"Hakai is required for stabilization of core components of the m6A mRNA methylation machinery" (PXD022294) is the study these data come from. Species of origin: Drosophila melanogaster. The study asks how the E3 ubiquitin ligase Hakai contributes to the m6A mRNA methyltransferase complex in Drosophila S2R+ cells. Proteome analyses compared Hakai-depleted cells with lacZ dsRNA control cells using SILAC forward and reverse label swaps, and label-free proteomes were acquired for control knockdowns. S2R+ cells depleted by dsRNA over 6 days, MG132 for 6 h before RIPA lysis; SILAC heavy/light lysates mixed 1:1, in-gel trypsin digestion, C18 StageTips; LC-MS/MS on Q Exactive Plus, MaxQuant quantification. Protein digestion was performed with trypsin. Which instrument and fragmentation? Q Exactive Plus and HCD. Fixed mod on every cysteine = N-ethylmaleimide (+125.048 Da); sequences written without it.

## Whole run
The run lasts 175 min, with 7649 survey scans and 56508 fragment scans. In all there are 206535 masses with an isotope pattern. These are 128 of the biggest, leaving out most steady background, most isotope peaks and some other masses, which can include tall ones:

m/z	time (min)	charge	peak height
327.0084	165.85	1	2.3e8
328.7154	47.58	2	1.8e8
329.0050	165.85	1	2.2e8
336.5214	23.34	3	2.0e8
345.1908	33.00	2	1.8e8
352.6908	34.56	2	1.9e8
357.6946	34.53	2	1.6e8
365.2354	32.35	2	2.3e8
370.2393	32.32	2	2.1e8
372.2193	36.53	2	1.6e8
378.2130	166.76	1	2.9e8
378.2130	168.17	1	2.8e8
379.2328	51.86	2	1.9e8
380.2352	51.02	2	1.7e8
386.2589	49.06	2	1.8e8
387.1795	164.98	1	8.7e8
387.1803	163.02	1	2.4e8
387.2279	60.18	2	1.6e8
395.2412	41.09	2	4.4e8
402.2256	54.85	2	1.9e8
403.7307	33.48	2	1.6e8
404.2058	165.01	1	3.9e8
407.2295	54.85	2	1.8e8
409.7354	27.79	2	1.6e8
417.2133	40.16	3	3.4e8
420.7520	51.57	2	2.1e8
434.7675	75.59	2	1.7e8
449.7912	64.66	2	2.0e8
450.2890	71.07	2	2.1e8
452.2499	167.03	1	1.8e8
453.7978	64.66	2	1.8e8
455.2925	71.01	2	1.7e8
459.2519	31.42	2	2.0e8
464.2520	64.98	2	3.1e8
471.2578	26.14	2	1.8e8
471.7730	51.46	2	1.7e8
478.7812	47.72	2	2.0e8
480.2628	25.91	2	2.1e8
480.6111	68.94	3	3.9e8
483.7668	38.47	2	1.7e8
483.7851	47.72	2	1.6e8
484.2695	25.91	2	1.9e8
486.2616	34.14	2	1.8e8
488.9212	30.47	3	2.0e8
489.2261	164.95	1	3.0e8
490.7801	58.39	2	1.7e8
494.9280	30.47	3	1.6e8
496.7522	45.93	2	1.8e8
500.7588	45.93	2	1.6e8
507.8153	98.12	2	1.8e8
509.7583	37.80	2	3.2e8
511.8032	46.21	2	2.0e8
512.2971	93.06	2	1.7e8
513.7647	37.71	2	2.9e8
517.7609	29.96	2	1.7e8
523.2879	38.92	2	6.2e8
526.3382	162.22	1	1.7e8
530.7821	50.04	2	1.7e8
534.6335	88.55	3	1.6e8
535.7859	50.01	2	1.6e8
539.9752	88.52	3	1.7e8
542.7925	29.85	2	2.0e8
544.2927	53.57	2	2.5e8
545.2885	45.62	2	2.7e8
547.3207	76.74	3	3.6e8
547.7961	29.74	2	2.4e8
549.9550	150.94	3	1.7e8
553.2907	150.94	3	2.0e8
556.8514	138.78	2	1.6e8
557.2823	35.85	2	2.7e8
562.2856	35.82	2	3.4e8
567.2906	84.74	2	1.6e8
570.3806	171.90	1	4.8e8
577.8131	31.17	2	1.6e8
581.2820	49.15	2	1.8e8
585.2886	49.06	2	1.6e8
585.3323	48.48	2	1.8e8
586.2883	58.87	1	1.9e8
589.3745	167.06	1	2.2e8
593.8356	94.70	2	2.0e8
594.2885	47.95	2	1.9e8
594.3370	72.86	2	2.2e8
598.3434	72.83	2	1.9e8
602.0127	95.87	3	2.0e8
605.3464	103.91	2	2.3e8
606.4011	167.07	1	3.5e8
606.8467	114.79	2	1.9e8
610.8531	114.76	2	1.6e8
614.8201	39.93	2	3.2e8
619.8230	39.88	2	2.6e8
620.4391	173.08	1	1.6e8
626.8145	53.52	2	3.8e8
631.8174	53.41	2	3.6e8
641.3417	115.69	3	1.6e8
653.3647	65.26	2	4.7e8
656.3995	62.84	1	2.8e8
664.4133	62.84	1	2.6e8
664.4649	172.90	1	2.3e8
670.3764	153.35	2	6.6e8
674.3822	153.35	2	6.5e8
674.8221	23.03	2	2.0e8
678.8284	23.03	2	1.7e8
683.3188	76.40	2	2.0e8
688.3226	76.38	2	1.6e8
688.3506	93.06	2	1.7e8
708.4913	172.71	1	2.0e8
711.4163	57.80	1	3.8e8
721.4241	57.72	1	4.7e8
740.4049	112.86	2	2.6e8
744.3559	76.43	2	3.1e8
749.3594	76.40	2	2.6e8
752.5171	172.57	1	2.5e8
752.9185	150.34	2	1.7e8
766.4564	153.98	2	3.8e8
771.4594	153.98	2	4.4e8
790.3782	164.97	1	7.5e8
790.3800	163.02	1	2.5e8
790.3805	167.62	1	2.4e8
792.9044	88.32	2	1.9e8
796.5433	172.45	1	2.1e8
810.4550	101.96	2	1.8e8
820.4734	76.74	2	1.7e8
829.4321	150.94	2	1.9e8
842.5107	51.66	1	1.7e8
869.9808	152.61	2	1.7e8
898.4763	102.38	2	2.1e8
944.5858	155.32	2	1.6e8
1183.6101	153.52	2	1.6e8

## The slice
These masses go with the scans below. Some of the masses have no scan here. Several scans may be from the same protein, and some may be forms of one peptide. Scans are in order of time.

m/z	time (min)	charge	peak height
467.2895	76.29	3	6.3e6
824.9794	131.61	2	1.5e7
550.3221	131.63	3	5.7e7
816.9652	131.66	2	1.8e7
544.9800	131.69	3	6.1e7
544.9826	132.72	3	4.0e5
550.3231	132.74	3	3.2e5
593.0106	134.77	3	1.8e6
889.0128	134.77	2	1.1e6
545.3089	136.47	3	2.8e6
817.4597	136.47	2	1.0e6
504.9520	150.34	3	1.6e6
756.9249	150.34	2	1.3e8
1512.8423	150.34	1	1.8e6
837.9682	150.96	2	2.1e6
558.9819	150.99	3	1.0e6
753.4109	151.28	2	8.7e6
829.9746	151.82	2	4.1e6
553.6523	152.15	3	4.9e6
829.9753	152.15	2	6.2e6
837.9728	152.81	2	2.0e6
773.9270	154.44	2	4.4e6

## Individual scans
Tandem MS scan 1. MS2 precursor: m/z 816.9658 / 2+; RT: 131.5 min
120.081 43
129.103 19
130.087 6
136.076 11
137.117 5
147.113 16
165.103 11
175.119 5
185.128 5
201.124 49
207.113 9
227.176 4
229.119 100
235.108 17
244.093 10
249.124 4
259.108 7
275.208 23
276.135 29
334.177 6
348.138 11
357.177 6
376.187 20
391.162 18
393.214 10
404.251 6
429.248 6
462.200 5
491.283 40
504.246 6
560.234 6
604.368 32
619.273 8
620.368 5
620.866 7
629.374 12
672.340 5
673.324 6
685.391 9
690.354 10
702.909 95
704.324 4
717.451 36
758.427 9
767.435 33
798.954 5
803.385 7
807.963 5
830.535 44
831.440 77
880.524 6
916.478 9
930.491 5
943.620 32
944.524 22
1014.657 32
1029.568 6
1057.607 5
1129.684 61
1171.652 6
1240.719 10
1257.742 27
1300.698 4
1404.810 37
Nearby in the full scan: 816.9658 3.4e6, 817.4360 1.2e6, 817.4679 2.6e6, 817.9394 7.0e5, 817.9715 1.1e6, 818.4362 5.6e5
Assignment: VEFQDALLLLSEKK, 0.99
From: Heat shock protein 60A (Hsp60A, O02649)
Marked peaks:
120.081 43 immonium F
129.103 19 y1-H2O
130.087 6 y1-NH3
136.076 11 none
137.117 5 none
147.113 16 y1
165.103 11 none
175.119 5 none
185.128 5 internal-AL
201.124 49 a2
207.113 9 none
227.176 4 internal-LL
229.119 100 b2
235.108 17 none
244.093 10 internal-QD
249.124 4 none
259.108 7 none
275.208 23 y2
276.135 29 internal-FQ
334.177 6 none
348.138 11 none
357.177 6 none
376.187 20 b3
391.162 18 internal-FQD
393.214 10 none
404.251 6 y3
429.248 6 none
462.200 5 internal-FQDA
491.283 40 y4
504.246 6 b4
560.234 6 none
604.368 32 y5
619.273 8 b5
620.368 5 y11-H2O 2+
620.866 7 y11-NH3 2+
629.374 12 y11 2+
672.340 5 none
673.324 6 none
685.391 9 none
690.354 10 none
702.909 95 y12 2+
704.324 4 none
717.451 36 y6
758.427 9 y13-H2O 2+
767.435 33 y13 2+
798.954 5 none
803.385 7 none
807.963 5 precursor-H2O 2+
830.535 44 y7
831.440 77 none
880.524 6 none
916.478 9 b8
930.491 5 none
943.620 32 y8
944.524 22 none
1014.657 32 y9
1029.568 6 b9
1057.607 5 none
1129.684 61 y10
1171.652 6 none
1240.719 10 y11-NH3
1257.742 27 y11
1300.698 4 none
1404.810 37 y12
Looks chimeric with: SFVENLLPQLM(ox)AQK, charge 2, m/z 817.44; its peaks: b2 235.108, b3 334.177, y7 831.440, y8 944.524, y9 1057.607, y10 1171.652, y11 1300.698

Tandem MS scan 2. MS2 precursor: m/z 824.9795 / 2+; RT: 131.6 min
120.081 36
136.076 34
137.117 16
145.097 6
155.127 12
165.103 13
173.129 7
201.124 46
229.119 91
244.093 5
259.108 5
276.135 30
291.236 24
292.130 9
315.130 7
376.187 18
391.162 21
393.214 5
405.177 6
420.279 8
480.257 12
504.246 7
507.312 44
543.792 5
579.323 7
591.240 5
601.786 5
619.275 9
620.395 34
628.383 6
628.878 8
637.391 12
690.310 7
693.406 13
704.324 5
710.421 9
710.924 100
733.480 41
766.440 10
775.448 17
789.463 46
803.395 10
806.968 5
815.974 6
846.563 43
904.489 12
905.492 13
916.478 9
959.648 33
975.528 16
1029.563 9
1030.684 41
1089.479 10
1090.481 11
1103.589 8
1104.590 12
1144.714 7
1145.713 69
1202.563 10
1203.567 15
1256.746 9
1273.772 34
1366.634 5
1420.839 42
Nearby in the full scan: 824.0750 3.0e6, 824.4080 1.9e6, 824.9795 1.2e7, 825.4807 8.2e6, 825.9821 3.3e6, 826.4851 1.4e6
Relative to scan 1, this peptide measures about 16.03 Da heavier. Recurring here: scan 1's b2, b3, b4, b5, b8 and b9. Moved by the same mass: scan 1's y2 to 291.236, y3 to 420.279, y4 to 507.312, y5 to 620.395, y6 to 733.480.
Assignment: VEFQDALLLLSEK(+8)K(+8), 0.99
From: Heat shock protein 60A (Hsp60A, O02649)
Marked peaks:
120.081 36 immonium F
136.076 34 none
137.117 16 y1-H2O
145.097 6 none
155.127 12 y1
165.103 13 none
173.129 7 none
201.124 46 a2
229.119 91 b2
244.093 5 internal-QD
259.108 5 none
276.135 30 internal-FQ
291.236 24 y2
292.130 9 none
315.130 7 internal-QDA
376.187 18 b3
391.162 21 internal-FQD
393.214 5 none
405.177 6 internal-EFQ
420.279 8 y3
480.257 12 none
504.246 7 b4
507.312 44 y4
543.792 5 none
579.323 7 none
591.240 5 none
601.786 5 none
619.275 9 b5
620.395 34 y5
628.383 6 y11-H2O 2+
628.878 8 y11-NH3 2+
637.391 12 y11 2+
690.310 7 b6
693.406 13 none
704.324 5 none
710.421 9 none
710.924 100 y12 2+
733.480 41 y6
766.440 10 y13-H2O 2+
775.448 17 y13 2+
789.463 46 none
803.395 10 b7
806.968 5 none
815.974 6 precursor-H2O 2+
846.563 43 y7
904.489 12 none
905.492 13 none
916.478 9 b8
959.648 33 y8
975.528 16 none
1029.563 9 b9
1030.684 41 y9
1089.479 10 none
1090.481 11 none
1103.589 8 none
1104.590 12 none
1144.714 7 none
1145.713 69 y10
1202.563 10 none
1203.567 15 none
1256.746 9 y11-NH3
1273.772 34 y11
1366.634 5 none
1420.839 42 y12

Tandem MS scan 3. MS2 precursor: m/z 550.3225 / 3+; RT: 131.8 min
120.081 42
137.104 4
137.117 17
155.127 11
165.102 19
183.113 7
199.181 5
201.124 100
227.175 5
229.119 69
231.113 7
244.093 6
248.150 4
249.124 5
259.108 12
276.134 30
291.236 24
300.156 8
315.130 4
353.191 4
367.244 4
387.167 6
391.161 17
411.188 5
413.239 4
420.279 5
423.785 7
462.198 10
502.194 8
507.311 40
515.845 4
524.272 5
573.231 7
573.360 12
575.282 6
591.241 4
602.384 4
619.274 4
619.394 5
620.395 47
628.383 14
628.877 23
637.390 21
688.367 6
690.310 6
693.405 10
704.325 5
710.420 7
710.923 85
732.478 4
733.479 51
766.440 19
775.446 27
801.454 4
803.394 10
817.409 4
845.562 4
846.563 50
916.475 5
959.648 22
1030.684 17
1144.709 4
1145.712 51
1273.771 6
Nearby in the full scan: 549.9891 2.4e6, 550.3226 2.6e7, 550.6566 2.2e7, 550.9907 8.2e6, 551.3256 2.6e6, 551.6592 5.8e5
The same neutral mass as scan 2, in a different charge state and at about the same time. Recurring here: that scan's y7, y8, y9, y10, y11, y11 2+, y12 2+ and y13 2+.
Assignment: VEFQDALLLLSEK(+8)K(+8), 0.99
From: Heat shock protein 60A (Hsp60A, O02649)
Marked peaks:
120.081 42 immonium F
137.104 4 none
137.117 17 y1-H2O
155.127 11 y1
165.102 19 none
183.113 7 none
199.181 5 internal-LL-CO
201.124 100 a2
227.175 5 internal-LL
229.119 69 b2
231.113 7 none
244.093 6 internal-QD
248.150 4 none
249.124 5 none
259.108 12 none
276.134 30 internal-FQ
291.236 24 y2
300.156 8 internal-DAL
315.130 4 internal-QDA
353.191 4 internal-SEK(+8)
367.244 4 y6 2+
387.167 6 none
391.161 17 internal-FQD
411.188 5 none
413.239 4 internal-DALL
420.279 5 y3
423.785 7 y7 2+
462.198 10 internal-FQDA
502.194 8 none
507.311 40 y4
515.845 4 y9 2+
524.272 5 none
573.231 7 none
573.360 12 y10 2+
575.282 6 none
591.241 4 none
602.384 4 y5-H2O
619.274 4 b5
619.394 5 none
620.395 47 y5
628.383 14 y11-H2O 2+
628.877 23 y11-NH3 2+
637.390 21 y11 2+
688.367 6 none
690.310 6 b6
693.405 10 none
704.325 5 none
710.420 7 none
710.923 85 y12 2+
732.478 4 none
733.479 51 y6
766.440 19 y13-H2O 2+
775.446 27 y13 2+
801.454 4 none
803.394 10 b7
817.409 4 none
845.562 4 none
846.563 50 y7
916.475 5 b8
959.648 22 y8
1030.684 17 y9
1144.709 4 none
1145.712 51 y10
1273.771 6 y11

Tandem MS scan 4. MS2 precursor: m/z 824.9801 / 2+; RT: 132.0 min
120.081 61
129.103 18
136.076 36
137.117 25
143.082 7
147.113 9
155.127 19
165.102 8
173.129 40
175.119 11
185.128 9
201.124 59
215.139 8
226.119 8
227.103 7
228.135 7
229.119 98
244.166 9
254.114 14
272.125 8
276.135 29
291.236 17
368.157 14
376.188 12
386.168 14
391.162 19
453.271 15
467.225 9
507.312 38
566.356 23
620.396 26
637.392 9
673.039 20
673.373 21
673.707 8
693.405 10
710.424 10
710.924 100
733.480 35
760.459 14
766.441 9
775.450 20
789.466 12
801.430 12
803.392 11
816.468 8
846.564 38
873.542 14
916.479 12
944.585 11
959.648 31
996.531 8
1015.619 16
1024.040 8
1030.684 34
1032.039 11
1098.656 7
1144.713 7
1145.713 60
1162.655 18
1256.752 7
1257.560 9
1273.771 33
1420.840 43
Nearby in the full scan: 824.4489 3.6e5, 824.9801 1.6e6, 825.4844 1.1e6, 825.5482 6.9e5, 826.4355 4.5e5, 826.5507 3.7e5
The same neutral mass as scan 3, in a different charge state and at about the same time. The peaks in common include that scan's y7, y8, y9, y10, y11, y11 2+, y12 2+ and y13 2+.
Assignment: VEFQDALLLLSEK(+8)K(+8), 0.99
From: Heat shock protein 60A (Hsp60A, O02649)
Marked peaks:
120.081 61 immonium F
129.103 18 none
136.076 36 none
137.117 25 y1-H2O
143.082 7 none
147.113 9 none
155.127 19 y1
165.102 8 none
173.129 40 none
175.119 11 none
185.128 9 internal-AL
201.124 59 a2
215.139 8 none
226.119 8 none
227.103 7 none
228.135 7 none
229.119 98 b2
244.166 9 none
254.114 14 none
272.125 8 none
276.135 29 internal-FQ
291.236 17 y2
368.157 14 none
376.188 12 b3
386.168 14 none
391.162 19 internal-FQD
453.271 15 none
467.225 9 none
507.312 38 y4
566.356 23 none
620.396 26 y5
637.392 9 y11 2+
673.039 20 none
673.373 21 none
673.707 8 none
693.405 10 none
710.424 10 none
710.924 100 y12 2+
733.480 35 y6
760.459 14 none
766.441 9 y13-H2O 2+
775.450 20 y13 2+
789.466 12 none
801.430 12 none
803.392 11 b7
816.468 8 precursor-NH3 2+
846.564 38 y7
873.542 14 none
916.479 12 b8
944.585 11 none
959.648 31 y8
996.531 8 none
1015.619 16 none
1024.040 8 none
1030.684 34 y9
1032.039 11 none
1098.656 7 none
1144.713 7 none
1145.713 60 y10
1162.655 18 none
1256.752 7 y11-NH3
1257.560 9 none
1273.771 33 y11
1420.840 43 y12

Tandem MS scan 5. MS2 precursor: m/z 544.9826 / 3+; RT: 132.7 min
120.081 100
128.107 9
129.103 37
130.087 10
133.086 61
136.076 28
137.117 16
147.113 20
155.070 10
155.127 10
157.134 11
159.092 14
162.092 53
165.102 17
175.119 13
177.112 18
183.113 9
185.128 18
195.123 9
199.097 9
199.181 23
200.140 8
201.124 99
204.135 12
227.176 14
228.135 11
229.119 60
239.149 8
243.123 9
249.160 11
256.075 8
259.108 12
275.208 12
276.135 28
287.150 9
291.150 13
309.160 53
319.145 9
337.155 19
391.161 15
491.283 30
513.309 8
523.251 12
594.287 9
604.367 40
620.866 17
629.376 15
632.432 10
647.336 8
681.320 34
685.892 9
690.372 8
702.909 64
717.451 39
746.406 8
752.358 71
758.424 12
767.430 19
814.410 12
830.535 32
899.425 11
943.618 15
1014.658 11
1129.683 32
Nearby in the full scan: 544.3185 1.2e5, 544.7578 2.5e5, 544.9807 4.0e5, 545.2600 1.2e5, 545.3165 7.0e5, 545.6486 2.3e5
The same neutral mass as scan 1, in a different charge state. Shared peaks include that scan's y6, y7, y8, y9, y10, y11 2+, y12 2+ and y13 2+.
Assignment: VEFQDALLLLSEKK, 0.99
From: Heat shock protein 60A (Hsp60A, O02649)
Marked peaks:
120.081 100 immonium F
128.107 9 none
129.103 37 y1-H2O
130.087 10 y1-NH3
133.086 61 none
136.076 28 none
137.117 16 none
147.113 20 y1
155.070 10 none
155.127 10 none
157.134 11 internal-AL-CO
159.092 14 none
162.092 53 none
165.102 17 none
175.119 13 none
177.112 18 none
183.113 9 none
185.128 18 internal-AL
195.123 9 none
199.097 9 none
199.181 23 internal-LL-CO
200.140 8 none
201.124 99 a2
204.135 12 none
227.176 14 internal-LL
228.135 11 none
229.119 60 b2
239.149 8 none
243.123 9 none
249.160 11 none
256.075 8 none
259.108 12 none
275.208 12 y2
276.135 28 internal-FQ
287.150 9 none
291.150 13 none
309.160 53 none
319.145 9 none
337.155 19 none
391.161 15 internal-FQD
491.283 30 y4
513.309 8 none
523.251 12 none
594.287 9 none
604.367 40 y5
620.866 17 y11-NH3 2+
629.376 15 y11 2+
632.432 10 none
647.336 8 none
681.320 34 none
685.892 9 none
690.372 8 none
702.909 64 y12 2+
717.451 39 y6
746.406 8 none
752.358 71 none
758.424 12 y13-H2O 2+
767.430 19 y13 2+
814.410 12 none
830.535 32 y7
899.425 11 none
943.618 15 y8
1014.658 11 y9
1129.683 32 y10

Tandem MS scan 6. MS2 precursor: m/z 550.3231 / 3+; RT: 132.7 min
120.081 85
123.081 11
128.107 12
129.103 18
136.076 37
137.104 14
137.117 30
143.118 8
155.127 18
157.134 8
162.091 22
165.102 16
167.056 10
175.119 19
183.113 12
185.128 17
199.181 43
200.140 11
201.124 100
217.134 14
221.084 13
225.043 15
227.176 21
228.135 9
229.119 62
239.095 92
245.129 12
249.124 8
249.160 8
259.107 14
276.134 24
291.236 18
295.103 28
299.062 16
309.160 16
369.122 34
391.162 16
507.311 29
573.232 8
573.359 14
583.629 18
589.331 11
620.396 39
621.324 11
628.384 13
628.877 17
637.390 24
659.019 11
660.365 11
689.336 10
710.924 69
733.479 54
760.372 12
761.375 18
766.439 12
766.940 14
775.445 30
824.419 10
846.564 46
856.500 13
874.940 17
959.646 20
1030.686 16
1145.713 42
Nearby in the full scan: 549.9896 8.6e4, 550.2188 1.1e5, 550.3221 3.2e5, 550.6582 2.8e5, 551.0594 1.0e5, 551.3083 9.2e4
The same precursor as scan 3. The peaks in common include that scan's y7, y8, y9, y10, y10 2+, y11 2+, y12 2+ and y13 2+.
Assignment: VEFQDALLLLSEK(+8)K(+8), 0.99
From: Heat shock protein 60A (Hsp60A, O02649)
Marked peaks:
120.081 85 immonium F
123.081 11 none
128.107 12 none
129.103 18 none
136.076 37 none
137.104 14 none
137.117 30 y1-H2O
143.118 8 none
155.127 18 y1
157.134 8 internal-AL-CO
162.091 22 none
165.102 16 none
167.056 10 none
175.119 19 none
183.113 12 none
185.128 17 internal-AL
199.181 43 internal-LL-CO
200.140 11 none
201.124 100 a2
217.134 14 none
221.084 13 none
225.043 15 none
227.176 21 internal-LL
228.135 9 none
229.119 62 b2
239.095 92 none
245.129 12 none
249.124 8 none
249.160 8 none
259.107 14 none
276.134 24 internal-FQ
291.236 18 y2
295.103 28 none
299.062 16 none
309.160 16 none
369.122 34 none
391.162 16 internal-FQD
507.311 29 y4
573.232 8 none
573.359 14 y10 2+
583.629 18 none
589.331 11 none
620.396 39 y5
621.324 11 none
628.384 13 y11-H2O 2+
628.877 17 y11-NH3 2+
637.390 24 y11 2+
659.019 11 none
660.365 11 none
689.336 10 none
710.924 69 y12 2+
733.479 54 y6
760.372 12 none
761.375 18 none
766.439 12 y13-H2O 2+
766.940 14 y13-H2O 2+ isotope
775.445 30 y13 2+
824.419 10 none
846.564 46 y7
856.500 13 none
874.940 17 none
959.646 20 y8
1030.686 16 y9
1145.713 42 y10

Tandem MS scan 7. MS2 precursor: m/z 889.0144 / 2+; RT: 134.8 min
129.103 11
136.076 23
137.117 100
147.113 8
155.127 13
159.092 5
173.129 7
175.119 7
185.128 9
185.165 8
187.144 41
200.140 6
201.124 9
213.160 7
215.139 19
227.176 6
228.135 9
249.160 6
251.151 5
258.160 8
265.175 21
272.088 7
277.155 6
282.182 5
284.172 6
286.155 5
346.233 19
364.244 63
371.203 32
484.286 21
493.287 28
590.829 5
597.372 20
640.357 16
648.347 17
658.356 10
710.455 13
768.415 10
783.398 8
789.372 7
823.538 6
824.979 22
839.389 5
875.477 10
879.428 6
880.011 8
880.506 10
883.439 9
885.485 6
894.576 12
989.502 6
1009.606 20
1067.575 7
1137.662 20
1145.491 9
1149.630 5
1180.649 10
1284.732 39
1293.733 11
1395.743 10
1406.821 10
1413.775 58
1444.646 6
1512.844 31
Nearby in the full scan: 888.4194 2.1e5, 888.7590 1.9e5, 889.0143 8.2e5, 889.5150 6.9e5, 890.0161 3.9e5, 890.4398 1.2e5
Assignment: GAK(+8)VEFQDALLLLSEK(+8), 0.99
From: Heat shock protein 60A (Hsp60A, O02649)
Marked peaks:
129.103 11 none
136.076 23 none
137.117 100 y1-H2O
147.113 8 none
155.127 13 y1
159.092 5 none
173.129 7 internal-LS-CO
175.119 7 none
185.128 9 internal-AL
185.165 8 none
187.144 41 none
200.140 6 none
201.124 9 internal-LS
213.160 7 none
215.139 19 none
227.176 6 internal-LL
228.135 9 none
249.160 6 none
251.151 5 none
258.160 8 none
265.175 21 b3
272.088 7 none
277.155 6 none
282.182 5 none
284.172 6 y2
286.155 5 none
346.233 19 b4-H2O
364.244 63 b4
371.203 32 y3
484.286 21 y4
493.287 28 b5
590.829 5 b11 2+
597.372 20 y5
640.357 16 b6
648.347 17 none
658.356 10 none
710.455 13 y6
768.415 10 b7
783.398 8 none
789.372 7 none
823.538 6 y7
824.979 22 y14 2+
839.389 5 none
875.477 10 none
879.428 6 none
880.011 8 precursor-H2O 2+
880.506 10 precursor-H2O 2+ isotope
883.439 9 b8
885.485 6 none
894.576 12 y8
989.502 6 none
1009.606 20 y9
1067.575 7 none
1137.662 20 y10
1145.491 9 none
1149.630 5 none
1180.649 10 b11
1284.732 39 y11
1293.733 11 b12
1395.743 10 none
1406.821 10 b13
1413.775 58 y12
1444.646 6 none
1512.844 31 y13

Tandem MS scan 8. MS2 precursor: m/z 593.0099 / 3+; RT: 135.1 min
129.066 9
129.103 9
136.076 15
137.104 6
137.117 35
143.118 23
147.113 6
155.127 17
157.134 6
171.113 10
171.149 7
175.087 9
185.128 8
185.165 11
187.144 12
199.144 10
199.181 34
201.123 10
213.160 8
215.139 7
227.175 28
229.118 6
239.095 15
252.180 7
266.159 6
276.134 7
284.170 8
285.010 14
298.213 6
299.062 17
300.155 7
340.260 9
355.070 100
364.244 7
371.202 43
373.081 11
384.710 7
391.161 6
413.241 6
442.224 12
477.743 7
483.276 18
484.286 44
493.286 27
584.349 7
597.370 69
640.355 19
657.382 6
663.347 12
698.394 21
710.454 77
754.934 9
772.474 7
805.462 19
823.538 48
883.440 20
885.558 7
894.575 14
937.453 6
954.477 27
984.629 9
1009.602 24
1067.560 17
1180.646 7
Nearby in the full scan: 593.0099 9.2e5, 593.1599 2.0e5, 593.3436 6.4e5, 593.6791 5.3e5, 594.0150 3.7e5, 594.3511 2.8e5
Same neutral mass as scan 7, at another charge and at about the same time. Recurring here: scan 7's y2, y3, y4, y5, y6, y7, y8 and y9.
Assignment: GAK(+8)VEFQDALLLLSEK(+8), 0.99
From: Heat shock protein 60A (Hsp60A, O02649)
Marked peaks:
129.066 9 b2
129.103 9 none
136.076 15 none
137.104 6 none
137.117 35 y1-H2O
143.118 23 none
147.113 6 none
155.127 17 y1
157.134 6 internal-AL-CO
171.113 10 none
171.149 7 none
175.087 9 none
185.128 8 internal-AL
185.165 11 none
187.144 12 none
199.144 10 none
199.181 34 internal-LL-CO
201.123 10 internal-LS
213.160 8 none
215.139 7 none
227.175 28 internal-LL
229.118 6 internal-VE
239.095 15 none
252.180 7 none
266.159 6 y2-H2O
276.134 7 internal-FQ
284.170 8 y2
285.010 14 none
298.213 6 internal-ALL
299.062 17 none
300.155 7 internal-DAL
340.260 9 internal-LLL
355.070 100 none
364.244 7 b4
371.202 43 y3
373.081 11 none
384.710 7 b7 2+
391.161 6 internal-FQD
413.241 6 internal-DALL
442.224 12 b8 2+
477.743 7 b9 2+
483.276 18 none
484.286 44 y4
493.286 27 b5
584.349 7 none
597.370 69 y5
640.355 19 b6
657.382 6 none
663.347 12 none
698.394 21 none
710.454 77 y6
754.934 9 none
772.474 7 none
805.462 19 none
823.538 48 y7
883.440 20 b8
885.558 7 none
894.575 14 y8
937.453 6 b9-NH3
954.477 27 b9
984.629 9 none
1009.602 24 y9
1067.560 17 b10
1180.646 7 b11

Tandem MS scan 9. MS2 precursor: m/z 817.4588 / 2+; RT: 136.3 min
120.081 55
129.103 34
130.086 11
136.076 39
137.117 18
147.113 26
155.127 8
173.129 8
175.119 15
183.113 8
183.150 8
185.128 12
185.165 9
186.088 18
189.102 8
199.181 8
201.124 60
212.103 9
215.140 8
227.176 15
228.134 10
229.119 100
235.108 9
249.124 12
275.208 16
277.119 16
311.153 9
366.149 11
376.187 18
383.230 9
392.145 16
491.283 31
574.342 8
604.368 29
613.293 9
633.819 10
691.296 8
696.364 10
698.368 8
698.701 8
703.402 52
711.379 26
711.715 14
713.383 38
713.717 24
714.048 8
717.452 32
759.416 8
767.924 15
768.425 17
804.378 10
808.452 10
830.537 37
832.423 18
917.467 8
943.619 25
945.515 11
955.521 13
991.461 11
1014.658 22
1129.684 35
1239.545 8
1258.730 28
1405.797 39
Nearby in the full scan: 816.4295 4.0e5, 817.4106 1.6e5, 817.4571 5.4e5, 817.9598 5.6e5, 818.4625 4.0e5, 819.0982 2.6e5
Against scan 5, this peptide measures about 0.98 Da heavier. Shared peaks include scan 5's y2, y4, y5, y6, y7, y8, y9 and y10. Moved by the same mass, divided by the ion's charge: that scan's y12 2+ to 703.402, y13 2+ to 767.924.
Assignment: VEFQ(deam)DALLLLSEKK, 0.99
From: Heat shock protein 60A (Hsp60A, O02649)
Marked peaks:
120.081 55 immonium F
129.103 34 y1-H2O
130.086 11 y1-NH3
136.076 39 none
137.117 18 none
147.113 26 y1
155.127 8 none
173.129 8 none
175.119 15 none
183.113 8 none
183.150 8 none
185.128 12 internal-AL
185.165 9 none
186.088 18 none
189.102 8 none
199.181 8 internal-LL-CO
201.124 60 a2
212.103 9 none
215.140 8 none
227.176 15 internal-LL
228.134 10 none
229.119 100 b2
235.108 9 none
249.124 12 internal-EF-CO
275.208 16 y2
277.119 16 internal-EF
311.153 9 none
366.149 11 none
376.187 18 b3
383.230 9 none
392.145 16 internal-FQ(deam)D
491.283 31 y4
574.342 8 none
604.368 29 y5
613.293 9 none
633.819 10 none
691.296 8 b6
696.364 10 none
698.368 8 none
698.701 8 none
703.402 52 y12 2+
711.379 26 none
711.715 14 none
713.383 38 none
713.717 24 none
714.048 8 none
717.452 32 y6
759.416 8 y13-NH3 2+
767.924 15 y13 2+
768.425 17 y13 2+ isotope
804.378 10 b7
808.452 10 precursor-H2O 2+
830.537 37 y7
832.423 18 none
917.467 8 b8
943.619 25 y8
945.515 11 none
955.521 13 none
991.461 11 none
1014.658 22 y9
1129.684 35 y10
1239.545 8 none
1258.730 28 y11
1405.797 39 y12

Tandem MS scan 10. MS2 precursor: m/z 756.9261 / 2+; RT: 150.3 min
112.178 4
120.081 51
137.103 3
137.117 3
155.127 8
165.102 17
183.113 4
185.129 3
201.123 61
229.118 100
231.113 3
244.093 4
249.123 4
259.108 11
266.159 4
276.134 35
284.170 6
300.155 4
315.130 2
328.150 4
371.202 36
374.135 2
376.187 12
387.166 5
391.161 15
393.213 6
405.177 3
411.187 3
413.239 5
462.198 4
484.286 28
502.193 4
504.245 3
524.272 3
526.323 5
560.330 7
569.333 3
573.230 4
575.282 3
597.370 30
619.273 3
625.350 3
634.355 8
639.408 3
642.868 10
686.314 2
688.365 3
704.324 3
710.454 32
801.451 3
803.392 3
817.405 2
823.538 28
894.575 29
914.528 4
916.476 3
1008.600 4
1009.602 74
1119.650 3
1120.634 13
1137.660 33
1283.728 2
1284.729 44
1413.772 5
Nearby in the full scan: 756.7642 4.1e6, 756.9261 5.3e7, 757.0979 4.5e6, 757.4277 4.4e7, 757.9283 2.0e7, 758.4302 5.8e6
Relative to scan 2, the neutral mass is about 136.11 Da lighter. Shared peaks include scan 2's b2, b3, b4, b5, b7, b8 and y1. Shifted by that mass: that scan's y3 to 284.170 (y2 here), y4 to 371.202 (y3 here), y5 to 484.286 (y4 here), y6 to 597.370 (y5 here), y7 to 710.454 (y6 here).
Assignment: VEFQDALLLLSEK(+8), 0.99
From: Heat shock protein 60A (Hsp60A, O02649)
Marked peaks:
112.178 4 none
120.081 51 immonium F
137.103 3 none
137.117 3 y1-H2O
155.127 8 y1
165.102 17 none
183.113 4 none
185.129 3 internal-AL
201.123 61 a2
229.118 100 b2
231.113 3 none
244.093 4 internal-QD
249.123 4 none
259.108 11 none
266.159 4 y2-H2O
276.134 35 internal-FQ
284.170 6 y2
300.155 4 internal-DAL
315.130 2 internal-QDA
328.150 4 none
371.202 36 y3
374.135 2 none
376.187 12 b3
387.166 5 internal-EFQ-H2O
391.161 15 internal-FQD
393.213 6 none
405.177 3 internal-EFQ
411.187 3 none
413.239 5 internal-DALL
462.198 4 internal-FQDA
484.286 28 y4
502.193 4 none
504.245 3 b4
524.272 3 none
526.323 5 none
560.330 7 y10-H2O 2+
569.333 3 y10 2+
573.230 4 none
575.282 3 none
597.370 30 y5
619.273 3 b5
625.350 3 none
634.355 8 y11-NH3 2+
639.408 3 none
642.868 10 y11 2+
686.314 2 none
688.365 3 none
704.324 3 none
710.454 32 y6
801.451 3 none
803.392 3 b7
817.405 2 none
823.538 28 y7
894.575 29 y8
914.528 4 none
916.476 3 b8
1008.600 4 none
1009.602 74 y9
1119.650 3 y10-H2O
1120.634 13 y10-NH3
1137.660 33 y10
1283.728 2 none
1284.729 44 y11
1413.772 5 y12

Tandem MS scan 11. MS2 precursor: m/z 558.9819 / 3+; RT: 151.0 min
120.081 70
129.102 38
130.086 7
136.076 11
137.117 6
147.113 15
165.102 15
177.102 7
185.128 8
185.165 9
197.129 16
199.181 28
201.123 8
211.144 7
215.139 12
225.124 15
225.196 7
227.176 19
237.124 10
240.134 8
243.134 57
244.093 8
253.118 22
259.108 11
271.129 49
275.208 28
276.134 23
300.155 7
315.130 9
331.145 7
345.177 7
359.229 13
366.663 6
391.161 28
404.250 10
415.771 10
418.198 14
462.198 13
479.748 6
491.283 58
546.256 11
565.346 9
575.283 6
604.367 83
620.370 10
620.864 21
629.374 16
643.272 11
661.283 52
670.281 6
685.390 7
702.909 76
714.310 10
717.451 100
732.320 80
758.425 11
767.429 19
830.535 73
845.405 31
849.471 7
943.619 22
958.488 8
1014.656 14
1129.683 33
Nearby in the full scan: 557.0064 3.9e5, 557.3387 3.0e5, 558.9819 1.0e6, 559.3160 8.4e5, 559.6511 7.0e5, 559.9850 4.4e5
Compared with scan 5, the neutral mass is about 42.00 Da heavier. The peaks in common include that scan's y6, y7, y8, y9, y10, y11 2+, y12 2+ and y13 2+.
Assignment: (ac)-VEFQDALLLLSEKK, 0.85
From: Heat shock protein 60A (Hsp60A, O02649)
Marked peaks:
120.081 70 immonium F
129.102 38 y1-H2O
130.086 7 y1-NH3
136.076 11 none
137.117 6 none
147.113 15 y1
165.102 15 none
177.102 7 none
185.128 8 internal-AL
185.165 9 none
197.129 16 none
199.181 28 internal-LL-CO
201.123 8 internal-LS
211.144 7 none
215.139 12 none
225.124 15 none
225.196 7 none
227.176 19 internal-LL
237.124 10 none
240.134 8 none
243.134 57 a2
244.093 8 internal-QD
253.118 22 b2-H2O
259.108 11 none
271.129 49 b2
275.208 28 y2
276.134 23 internal-FQ
300.155 7 internal-DAL
315.130 9 internal-QDA
331.145 7 none
345.177 7 internal-SEK
359.229 13 y6 2+
366.663 6 none
391.161 28 internal-FQD
404.250 10 y3
415.771 10 y7 2+
418.198 14 b3
462.198 13 internal-FQDA
479.748 6 none
491.283 58 y4
546.256 11 b4
565.346 9 y10 2+
575.283 6 none
604.367 83 y5
620.370 10 y11-H2O 2+
620.864 21 y11-NH3 2+
629.374 16 y11 2+
643.272 11 b5-H2O
661.283 52 b5
670.281 6 none
685.390 7 none
702.909 76 y12 2+
714.310 10 b6-H2O
717.451 100 y6
732.320 80 b6
758.425 11 y13-H2O 2+
767.429 19 y13 2+
830.535 73 y7
845.405 31 b7
849.471 7 none
943.619 22 y8
958.488 8 b8
1014.656 14 y9
1129.683 33 y10

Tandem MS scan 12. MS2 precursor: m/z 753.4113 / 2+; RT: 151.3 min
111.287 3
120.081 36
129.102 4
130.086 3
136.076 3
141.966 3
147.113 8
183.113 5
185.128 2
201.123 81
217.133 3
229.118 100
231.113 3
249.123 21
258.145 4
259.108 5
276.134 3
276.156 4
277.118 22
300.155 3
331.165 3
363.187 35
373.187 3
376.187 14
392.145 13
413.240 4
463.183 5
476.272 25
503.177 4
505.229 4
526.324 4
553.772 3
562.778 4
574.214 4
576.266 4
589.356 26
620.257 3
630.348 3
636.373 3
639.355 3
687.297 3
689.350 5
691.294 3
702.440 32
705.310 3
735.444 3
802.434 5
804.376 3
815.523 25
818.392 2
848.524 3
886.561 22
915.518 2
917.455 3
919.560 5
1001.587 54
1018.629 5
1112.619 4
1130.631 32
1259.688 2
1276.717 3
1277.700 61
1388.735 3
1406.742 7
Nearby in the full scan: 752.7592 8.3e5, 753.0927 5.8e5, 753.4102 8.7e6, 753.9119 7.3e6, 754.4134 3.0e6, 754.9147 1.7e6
Compared with scan 9, the neutral mass is about 128.10 Da lighter. Recurring here: scan 9's b2, b3, b6, b7, b8 and y1. Moved by the same mass: scan 9's y4 to 363.187 (y3 here), y5 to 476.272 (y4 here), y6 to 589.356 (y5 here), y7 to 702.440 (y6 here), y8 to 815.523 (y7 here).
Assignment: VEFQ(deam)DALLLLSEK, 0.99
From: Heat shock protein 60A (Hsp60A, O02649)
Marked peaks:
111.287 3 none
120.081 36 immonium F
129.102 4 y1-H2O
130.086 3 y1-NH3
136.076 3 none
141.966 3 none
147.113 8 y1
183.113 5 none
185.128 2 internal-AL
201.123 81 a2
217.133 3 none
229.118 100 b2
231.113 3 none
249.123 21 internal-EF-CO
258.145 4 y2-H2O
259.108 5 internal-EF-H2O
276.134 3 none
276.156 4 y2
277.118 22 internal-EF
300.155 3 internal-DAL
331.165 3 none
363.187 35 y3
373.187 3 none
376.187 14 b3
392.145 13 internal-FQ(deam)D
413.240 4 internal-DALL
463.183 5 internal-FQ(deam)DA
476.272 25 y4
503.177 4 none
505.229 4 b4
526.324 4 none
553.772 3 none
562.778 4 none
574.214 4 none
576.266 4 none
589.356 26 y5
620.257 3 b5
630.348 3 y11-H2O 2+
636.373 3 none
639.355 3 y11 2+
687.297 3 none
689.350 5 none
691.294 3 b6
702.440 32 y6
705.310 3 none
735.444 3 none
802.434 5 none
804.376 3 b7
815.523 25 y7
818.392 2 none
848.524 3 none
886.561 22 y8
915.518 2 none
917.455 3 b8
919.560 5 none
1001.587 54 y9
1018.629 5 none
1112.619 4 y10-H2O
1130.631 32 y10
1259.688 2 y11-H2O
1276.717 3 none
1277.700 61 y11
1388.735 3 y12-H2O
1406.742 7 y12

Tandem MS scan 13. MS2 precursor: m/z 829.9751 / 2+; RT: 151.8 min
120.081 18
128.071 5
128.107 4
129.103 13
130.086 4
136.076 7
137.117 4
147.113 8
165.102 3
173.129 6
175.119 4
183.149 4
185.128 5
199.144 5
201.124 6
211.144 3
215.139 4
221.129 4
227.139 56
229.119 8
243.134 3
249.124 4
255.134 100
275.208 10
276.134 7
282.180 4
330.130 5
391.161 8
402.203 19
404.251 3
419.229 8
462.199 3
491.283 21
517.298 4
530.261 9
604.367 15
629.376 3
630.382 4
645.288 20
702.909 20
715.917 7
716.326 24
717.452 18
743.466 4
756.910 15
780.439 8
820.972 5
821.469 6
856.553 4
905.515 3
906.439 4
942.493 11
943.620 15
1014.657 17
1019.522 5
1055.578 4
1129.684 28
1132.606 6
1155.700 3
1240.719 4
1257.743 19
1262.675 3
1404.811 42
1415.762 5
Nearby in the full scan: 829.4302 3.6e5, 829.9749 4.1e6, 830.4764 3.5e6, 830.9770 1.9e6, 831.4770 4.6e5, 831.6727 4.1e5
Compared with scan 5, the neutral mass is about 26.01 Da heavier. Shared peaks include scan 5's y4, y5, y6, y8, y9, y10, y11 2+ and y12 2+. Moved by the same mass: scan 5's b2 to 255.134.
Assignment: (+26)-VEFQDALLLLSEKK, 0.65
From: Heat shock protein 60A (Hsp60A, O02649), if the peptide is right
Marked peaks:
120.081 18 immonium F
128.071 5 none
128.107 4 none
129.103 13 y1-H2O
130.086 4 y1-NH3
136.076 7 none
137.117 4 none
147.113 8 y1
165.102 3 none
173.129 6 internal-LS-CO
175.119 4 none
183.149 4 none
185.128 5 internal-AL
199.144 5 none
201.124 6 internal-LS
211.144 3 none
215.139 4 none
221.129 4 none
227.139 56 a2
229.119 8 none
243.134 3 none
249.124 4 none
255.134 100 b2
275.208 10 y2
276.134 7 internal-FQ
282.180 4 none
330.130 5 none
391.161 8 internal-FQD
402.203 19 b3
404.251 3 y3
419.229 8 none
462.199 3 internal-FQDA
491.283 21 y4
517.298 4 none
530.261 9 b4
604.367 15 y5
629.376 3 y11 2+
630.382 4 none
645.288 20 b5
702.909 20 y12 2+
715.917 7 none
716.326 24 b6
717.452 18 y6
743.466 4 none
756.910 15 none
780.439 8 none
820.972 5 precursor-H2O 2+
821.469 6 precursor-H2O 2+ isotope
856.553 4 none
905.515 3 none
906.439 4 none
942.493 11 b8
943.620 15 y8
1014.657 17 y9
1019.522 5 none
1055.578 4 b9
1129.684 28 y10
1132.606 6 none
1155.700 3 none
1240.719 4 y11-NH3
1257.743 19 y11
1262.675 3 none
1404.811 42 y12
1415.762 5 none

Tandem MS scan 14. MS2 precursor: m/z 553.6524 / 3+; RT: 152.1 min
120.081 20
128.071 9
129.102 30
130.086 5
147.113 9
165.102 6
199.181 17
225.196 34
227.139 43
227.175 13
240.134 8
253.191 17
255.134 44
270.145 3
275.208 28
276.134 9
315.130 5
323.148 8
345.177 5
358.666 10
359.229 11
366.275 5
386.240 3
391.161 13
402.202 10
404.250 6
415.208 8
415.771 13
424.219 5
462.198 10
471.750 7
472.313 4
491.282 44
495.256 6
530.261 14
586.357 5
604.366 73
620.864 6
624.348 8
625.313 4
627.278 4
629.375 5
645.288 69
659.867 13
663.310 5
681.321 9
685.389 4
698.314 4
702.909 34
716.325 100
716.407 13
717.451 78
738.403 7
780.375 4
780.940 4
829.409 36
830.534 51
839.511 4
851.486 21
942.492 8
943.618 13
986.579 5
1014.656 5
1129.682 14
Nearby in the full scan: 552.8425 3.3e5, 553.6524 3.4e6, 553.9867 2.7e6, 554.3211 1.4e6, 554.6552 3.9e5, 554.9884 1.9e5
Compared with scan 5, the neutral mass is about 26.01 Da heavier. Recurring here: scan 5's y5, y6, y7, y8, y9, y10, y11 2+ and y12 2+. Shifted by that mass: that scan's b2 to 255.134.
Assignment: (+26)-VEFQDALLLLSEKK, 0.90
From: Heat shock protein 60A (Hsp60A, O02649)
Marked peaks:
120.081 20 immonium F
128.071 9 none
129.102 30 y1-H2O
130.086 5 y1-NH3
147.113 9 y1
165.102 6 none
199.181 17 internal-LL-CO
225.196 34 none
227.139 43 a2
227.175 13 internal-LL
240.134 8 none
253.191 17 none
255.134 44 b2
270.145 3 none
275.208 28 y2
276.134 9 internal-FQ
315.130 5 internal-QDA
323.148 8 none
345.177 5 internal-SEK
358.666 10 none
359.229 11 y6 2+
366.275 5 none
386.240 3 y3-H2O
391.161 13 internal-FQD
402.202 10 b3
404.250 6 y3
415.208 8 none
415.771 13 y7 2+
424.219 5 none
462.198 10 internal-FQDA
471.750 7 none
472.313 4 y8 2+
491.282 44 y4
495.256 6 none
530.261 14 b4
586.357 5 y5-H2O
604.366 73 y5
620.864 6 y11-NH3 2+
624.348 8 none
625.313 4 none
627.278 4 b5-H2O
629.375 5 y11 2+
645.288 69 b5
659.867 13 none
663.310 5 none
681.321 9 none
685.389 4 none
698.314 4 b6-H2O
702.909 34 y12 2+
716.325 100 b6
716.407 13 none
717.451 78 y6
738.403 7 none
780.375 4 none
780.940 4 none
829.409 36 b7
830.534 51 y7
839.511 4 none
851.486 21 none
942.492 8 b8
943.618 13 y8
986.579 5 none
1014.656 5 y9
1129.682 14 y10

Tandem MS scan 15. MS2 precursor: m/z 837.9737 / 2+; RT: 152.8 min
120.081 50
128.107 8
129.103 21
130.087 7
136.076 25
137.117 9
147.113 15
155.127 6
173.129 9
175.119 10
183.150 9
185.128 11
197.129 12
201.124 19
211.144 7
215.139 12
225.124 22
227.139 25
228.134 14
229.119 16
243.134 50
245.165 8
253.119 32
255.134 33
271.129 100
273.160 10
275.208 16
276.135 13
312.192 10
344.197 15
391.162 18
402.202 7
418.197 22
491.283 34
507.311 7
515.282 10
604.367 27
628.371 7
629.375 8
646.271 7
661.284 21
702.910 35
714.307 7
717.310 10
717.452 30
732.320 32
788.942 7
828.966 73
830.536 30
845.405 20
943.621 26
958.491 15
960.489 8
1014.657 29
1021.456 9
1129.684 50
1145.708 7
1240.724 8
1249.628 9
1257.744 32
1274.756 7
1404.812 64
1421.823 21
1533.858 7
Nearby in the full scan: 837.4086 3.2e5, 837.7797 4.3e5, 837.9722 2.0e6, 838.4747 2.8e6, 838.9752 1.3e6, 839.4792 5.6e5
The same neutral mass as scan 11, at another charge, but 2 min later. Shared peaks include scan 11's y5, y6, y7, y8, y9, y10, y11 2+ and y12 2+.
Assignment: (ac)-VEFQDALLLLSEKK, 0.85
From: Heat shock protein 60A (Hsp60A, O02649)
Marked peaks:
120.081 50 immonium F
128.107 8 none
129.103 21 y1-H2O
130.087 7 y1-NH3
136.076 25 none
137.117 9 none
147.113 15 y1
155.127 6 none
173.129 9 internal-LS-CO
175.119 10 none
183.150 9 none
185.128 11 internal-AL
197.129 12 none
201.124 19 internal-LS
211.144 7 none
215.139 12 none
225.124 22 none
227.139 25 none
228.134 14 none
229.119 16 none
243.134 50 a2
245.165 8 none
253.119 32 b2-H2O
255.134 33 none
271.129 100 b2
273.160 10 none
275.208 16 y2
276.135 13 internal-FQ
312.192 10 none
344.197 15 none
391.162 18 internal-FQD
402.202 7 none
418.197 22 b3
491.283 34 y4
507.311 7 none
515.282 10 none
604.367 27 y5
628.371 7 none
629.375 8 y11 2+
646.271 7 none
661.284 21 b5
702.910 35 y12 2+
714.307 7 b6-H2O
717.310 10 none
717.452 30 y6
732.320 32 b6
788.942 7 none
828.966 73 precursor-H2O 2+
830.536 30 y7
845.405 20 b7
943.621 26 y8
958.491 15 b8
960.489 8 none
1014.657 29 y9
1021.456 9 none
1129.684 50 y10
1145.708 7 none
1240.724 8 y11-NH3
1249.628 9 none
1257.744 32 y11
1274.756 7 none
1404.812 64 y12
1421.823 21 none
1533.858 7 y13

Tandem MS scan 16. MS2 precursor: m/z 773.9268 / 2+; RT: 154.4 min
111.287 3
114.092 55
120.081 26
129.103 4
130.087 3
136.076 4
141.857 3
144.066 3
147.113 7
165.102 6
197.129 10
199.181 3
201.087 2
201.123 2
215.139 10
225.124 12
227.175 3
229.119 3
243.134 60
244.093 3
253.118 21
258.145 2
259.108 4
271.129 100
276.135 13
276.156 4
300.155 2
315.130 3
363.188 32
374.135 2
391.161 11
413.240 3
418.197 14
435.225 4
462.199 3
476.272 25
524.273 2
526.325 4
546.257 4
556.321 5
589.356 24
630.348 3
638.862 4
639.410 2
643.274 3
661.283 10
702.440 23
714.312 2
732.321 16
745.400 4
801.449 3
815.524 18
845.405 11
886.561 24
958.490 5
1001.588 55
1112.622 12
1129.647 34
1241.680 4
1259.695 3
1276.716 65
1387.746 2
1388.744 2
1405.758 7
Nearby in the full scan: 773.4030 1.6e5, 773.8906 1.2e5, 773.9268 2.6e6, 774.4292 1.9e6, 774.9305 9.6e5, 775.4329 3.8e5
Compared with scan 11, the neutral mass is about 128.08 Da lighter. The peaks in common include that scan's b2, b3, b4, b5, b6, b7, b8 and y1. Moved by the same mass: that scan's y5 to 476.272 (y4 here), y6 to 589.356 (y5 here), y7 to 702.440 (y6 here), y8 to 815.524 (y7 here), y9 to 886.561 (y8 here).
Assignment: (ac)-VEFQDALLLLSEK, 0.80
From: Heat shock protein 60A (Hsp60A, O02649), if the peptide is right
Marked peaks:
111.287 3 none
114.092 55 a1
120.081 26 immonium F
129.103 4 y1-H2O
130.087 3 y1-NH3
136.076 4 none
141.857 3 none
144.066 3 none
147.113 7 y1
165.102 6 none
197.129 10 none
199.181 3 internal-LL-CO
201.087 2 none
201.123 2 internal-LS
215.139 10 none
225.124 12 none
227.175 3 internal-LL
229.119 3 none
243.134 60 a2
244.093 3 internal-QD
253.118 21 b2-H2O
258.145 2 y2-H2O
259.108 4 none
271.129 100 b2
276.135 13 internal-FQ
276.156 4 y2
300.155 2 internal-DAL
315.130 3 internal-QDA
363.188 32 y3
374.135 2 none
391.161 11 internal-FQD
413.240 3 internal-DALL
418.197 14 b3
435.225 4 none
462.199 3 internal-FQDA
476.272 25 y4
524.273 2 none
526.325 4 none
546.257 4 b4
556.321 5 y10-H2O 2+
589.356 24 y5
630.348 3 y11-NH3 2+
638.862 4 y11 2+
639.410 2 none
643.274 3 b5-H2O
661.283 10 b5
702.440 23 y6
714.312 2 b6-H2O
732.321 16 b6
745.400 4 none
801.449 3 none
815.524 18 y7
845.405 11 b7
886.561 24 y8
958.490 5 b8
1001.588 55 y9
1112.622 12 y10-NH3
1129.647 34 y10
1241.680 4 none
1259.695 3 y11-NH3
1276.716 65 y11
1387.746 2 y12-H2O
1388.744 2 y12-NH3
1405.758 7 y12

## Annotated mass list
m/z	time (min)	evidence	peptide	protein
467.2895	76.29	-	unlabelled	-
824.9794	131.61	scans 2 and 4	VEFQDALLLLSEK(+8)K(+8)	Hsp60A
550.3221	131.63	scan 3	VEFQDALLLLSEK(+8)K(+8)	Hsp60A
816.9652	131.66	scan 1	VEFQDALLLLSEKK	Hsp60A
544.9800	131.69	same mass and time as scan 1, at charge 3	VEFQDALLLLSEKK	Hsp60A
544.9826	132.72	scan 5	VEFQDALLLLSEKK	Hsp60A
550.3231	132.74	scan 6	VEFQDALLLLSEK(+8)K(+8)	Hsp60A
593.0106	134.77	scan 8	GAK(+8)VEFQDALLLLSEK(+8)	Hsp60A
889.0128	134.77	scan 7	GAK(+8)VEFQDALLLLSEK(+8)	Hsp60A
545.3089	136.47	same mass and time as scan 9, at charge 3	VEFQ(deam)DALLLLSEKK	Hsp60A
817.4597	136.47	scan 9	VEFQ(deam)DALLLLSEKK	Hsp60A
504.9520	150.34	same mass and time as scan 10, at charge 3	VEFQDALLLLSEK(+8)	Hsp60A
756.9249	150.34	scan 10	VEFQDALLLLSEK(+8)	Hsp60A
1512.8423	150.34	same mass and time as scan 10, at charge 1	VEFQDALLLLSEK(+8)	Hsp60A
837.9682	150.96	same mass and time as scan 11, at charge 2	(ac)-VEFQDALLLLSEKK	Hsp60A
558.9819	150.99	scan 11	(ac)-VEFQDALLLLSEKK	Hsp60A
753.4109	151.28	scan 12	VEFQ(deam)DALLLLSEK	Hsp60A
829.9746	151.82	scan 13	(+26)-VEFQDALLLLSEKK (uncertain)	Hsp60A, if the peptide is right
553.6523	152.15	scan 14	(+26)-VEFQDALLLLSEKK	Hsp60A
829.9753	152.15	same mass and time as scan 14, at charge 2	(+26)-VEFQDALLLLSEKK	Hsp60A
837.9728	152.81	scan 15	(ac)-VEFQDALLLLSEKK	Hsp60A
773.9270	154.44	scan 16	(ac)-VEFQDALLLLSEK (uncertain)	Hsp60A, if the peptide is right

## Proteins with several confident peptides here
- Scans 1, 2, 3, 4, 5, 6, 7, 8, 9, 10, 11, 12, 14 and 15: 3 peptides of Heat shock protein 60A (Hsp60A, O02649). These scans cover residues 230-246 of its 573 residues. Scans 13 and 16 may belong here too.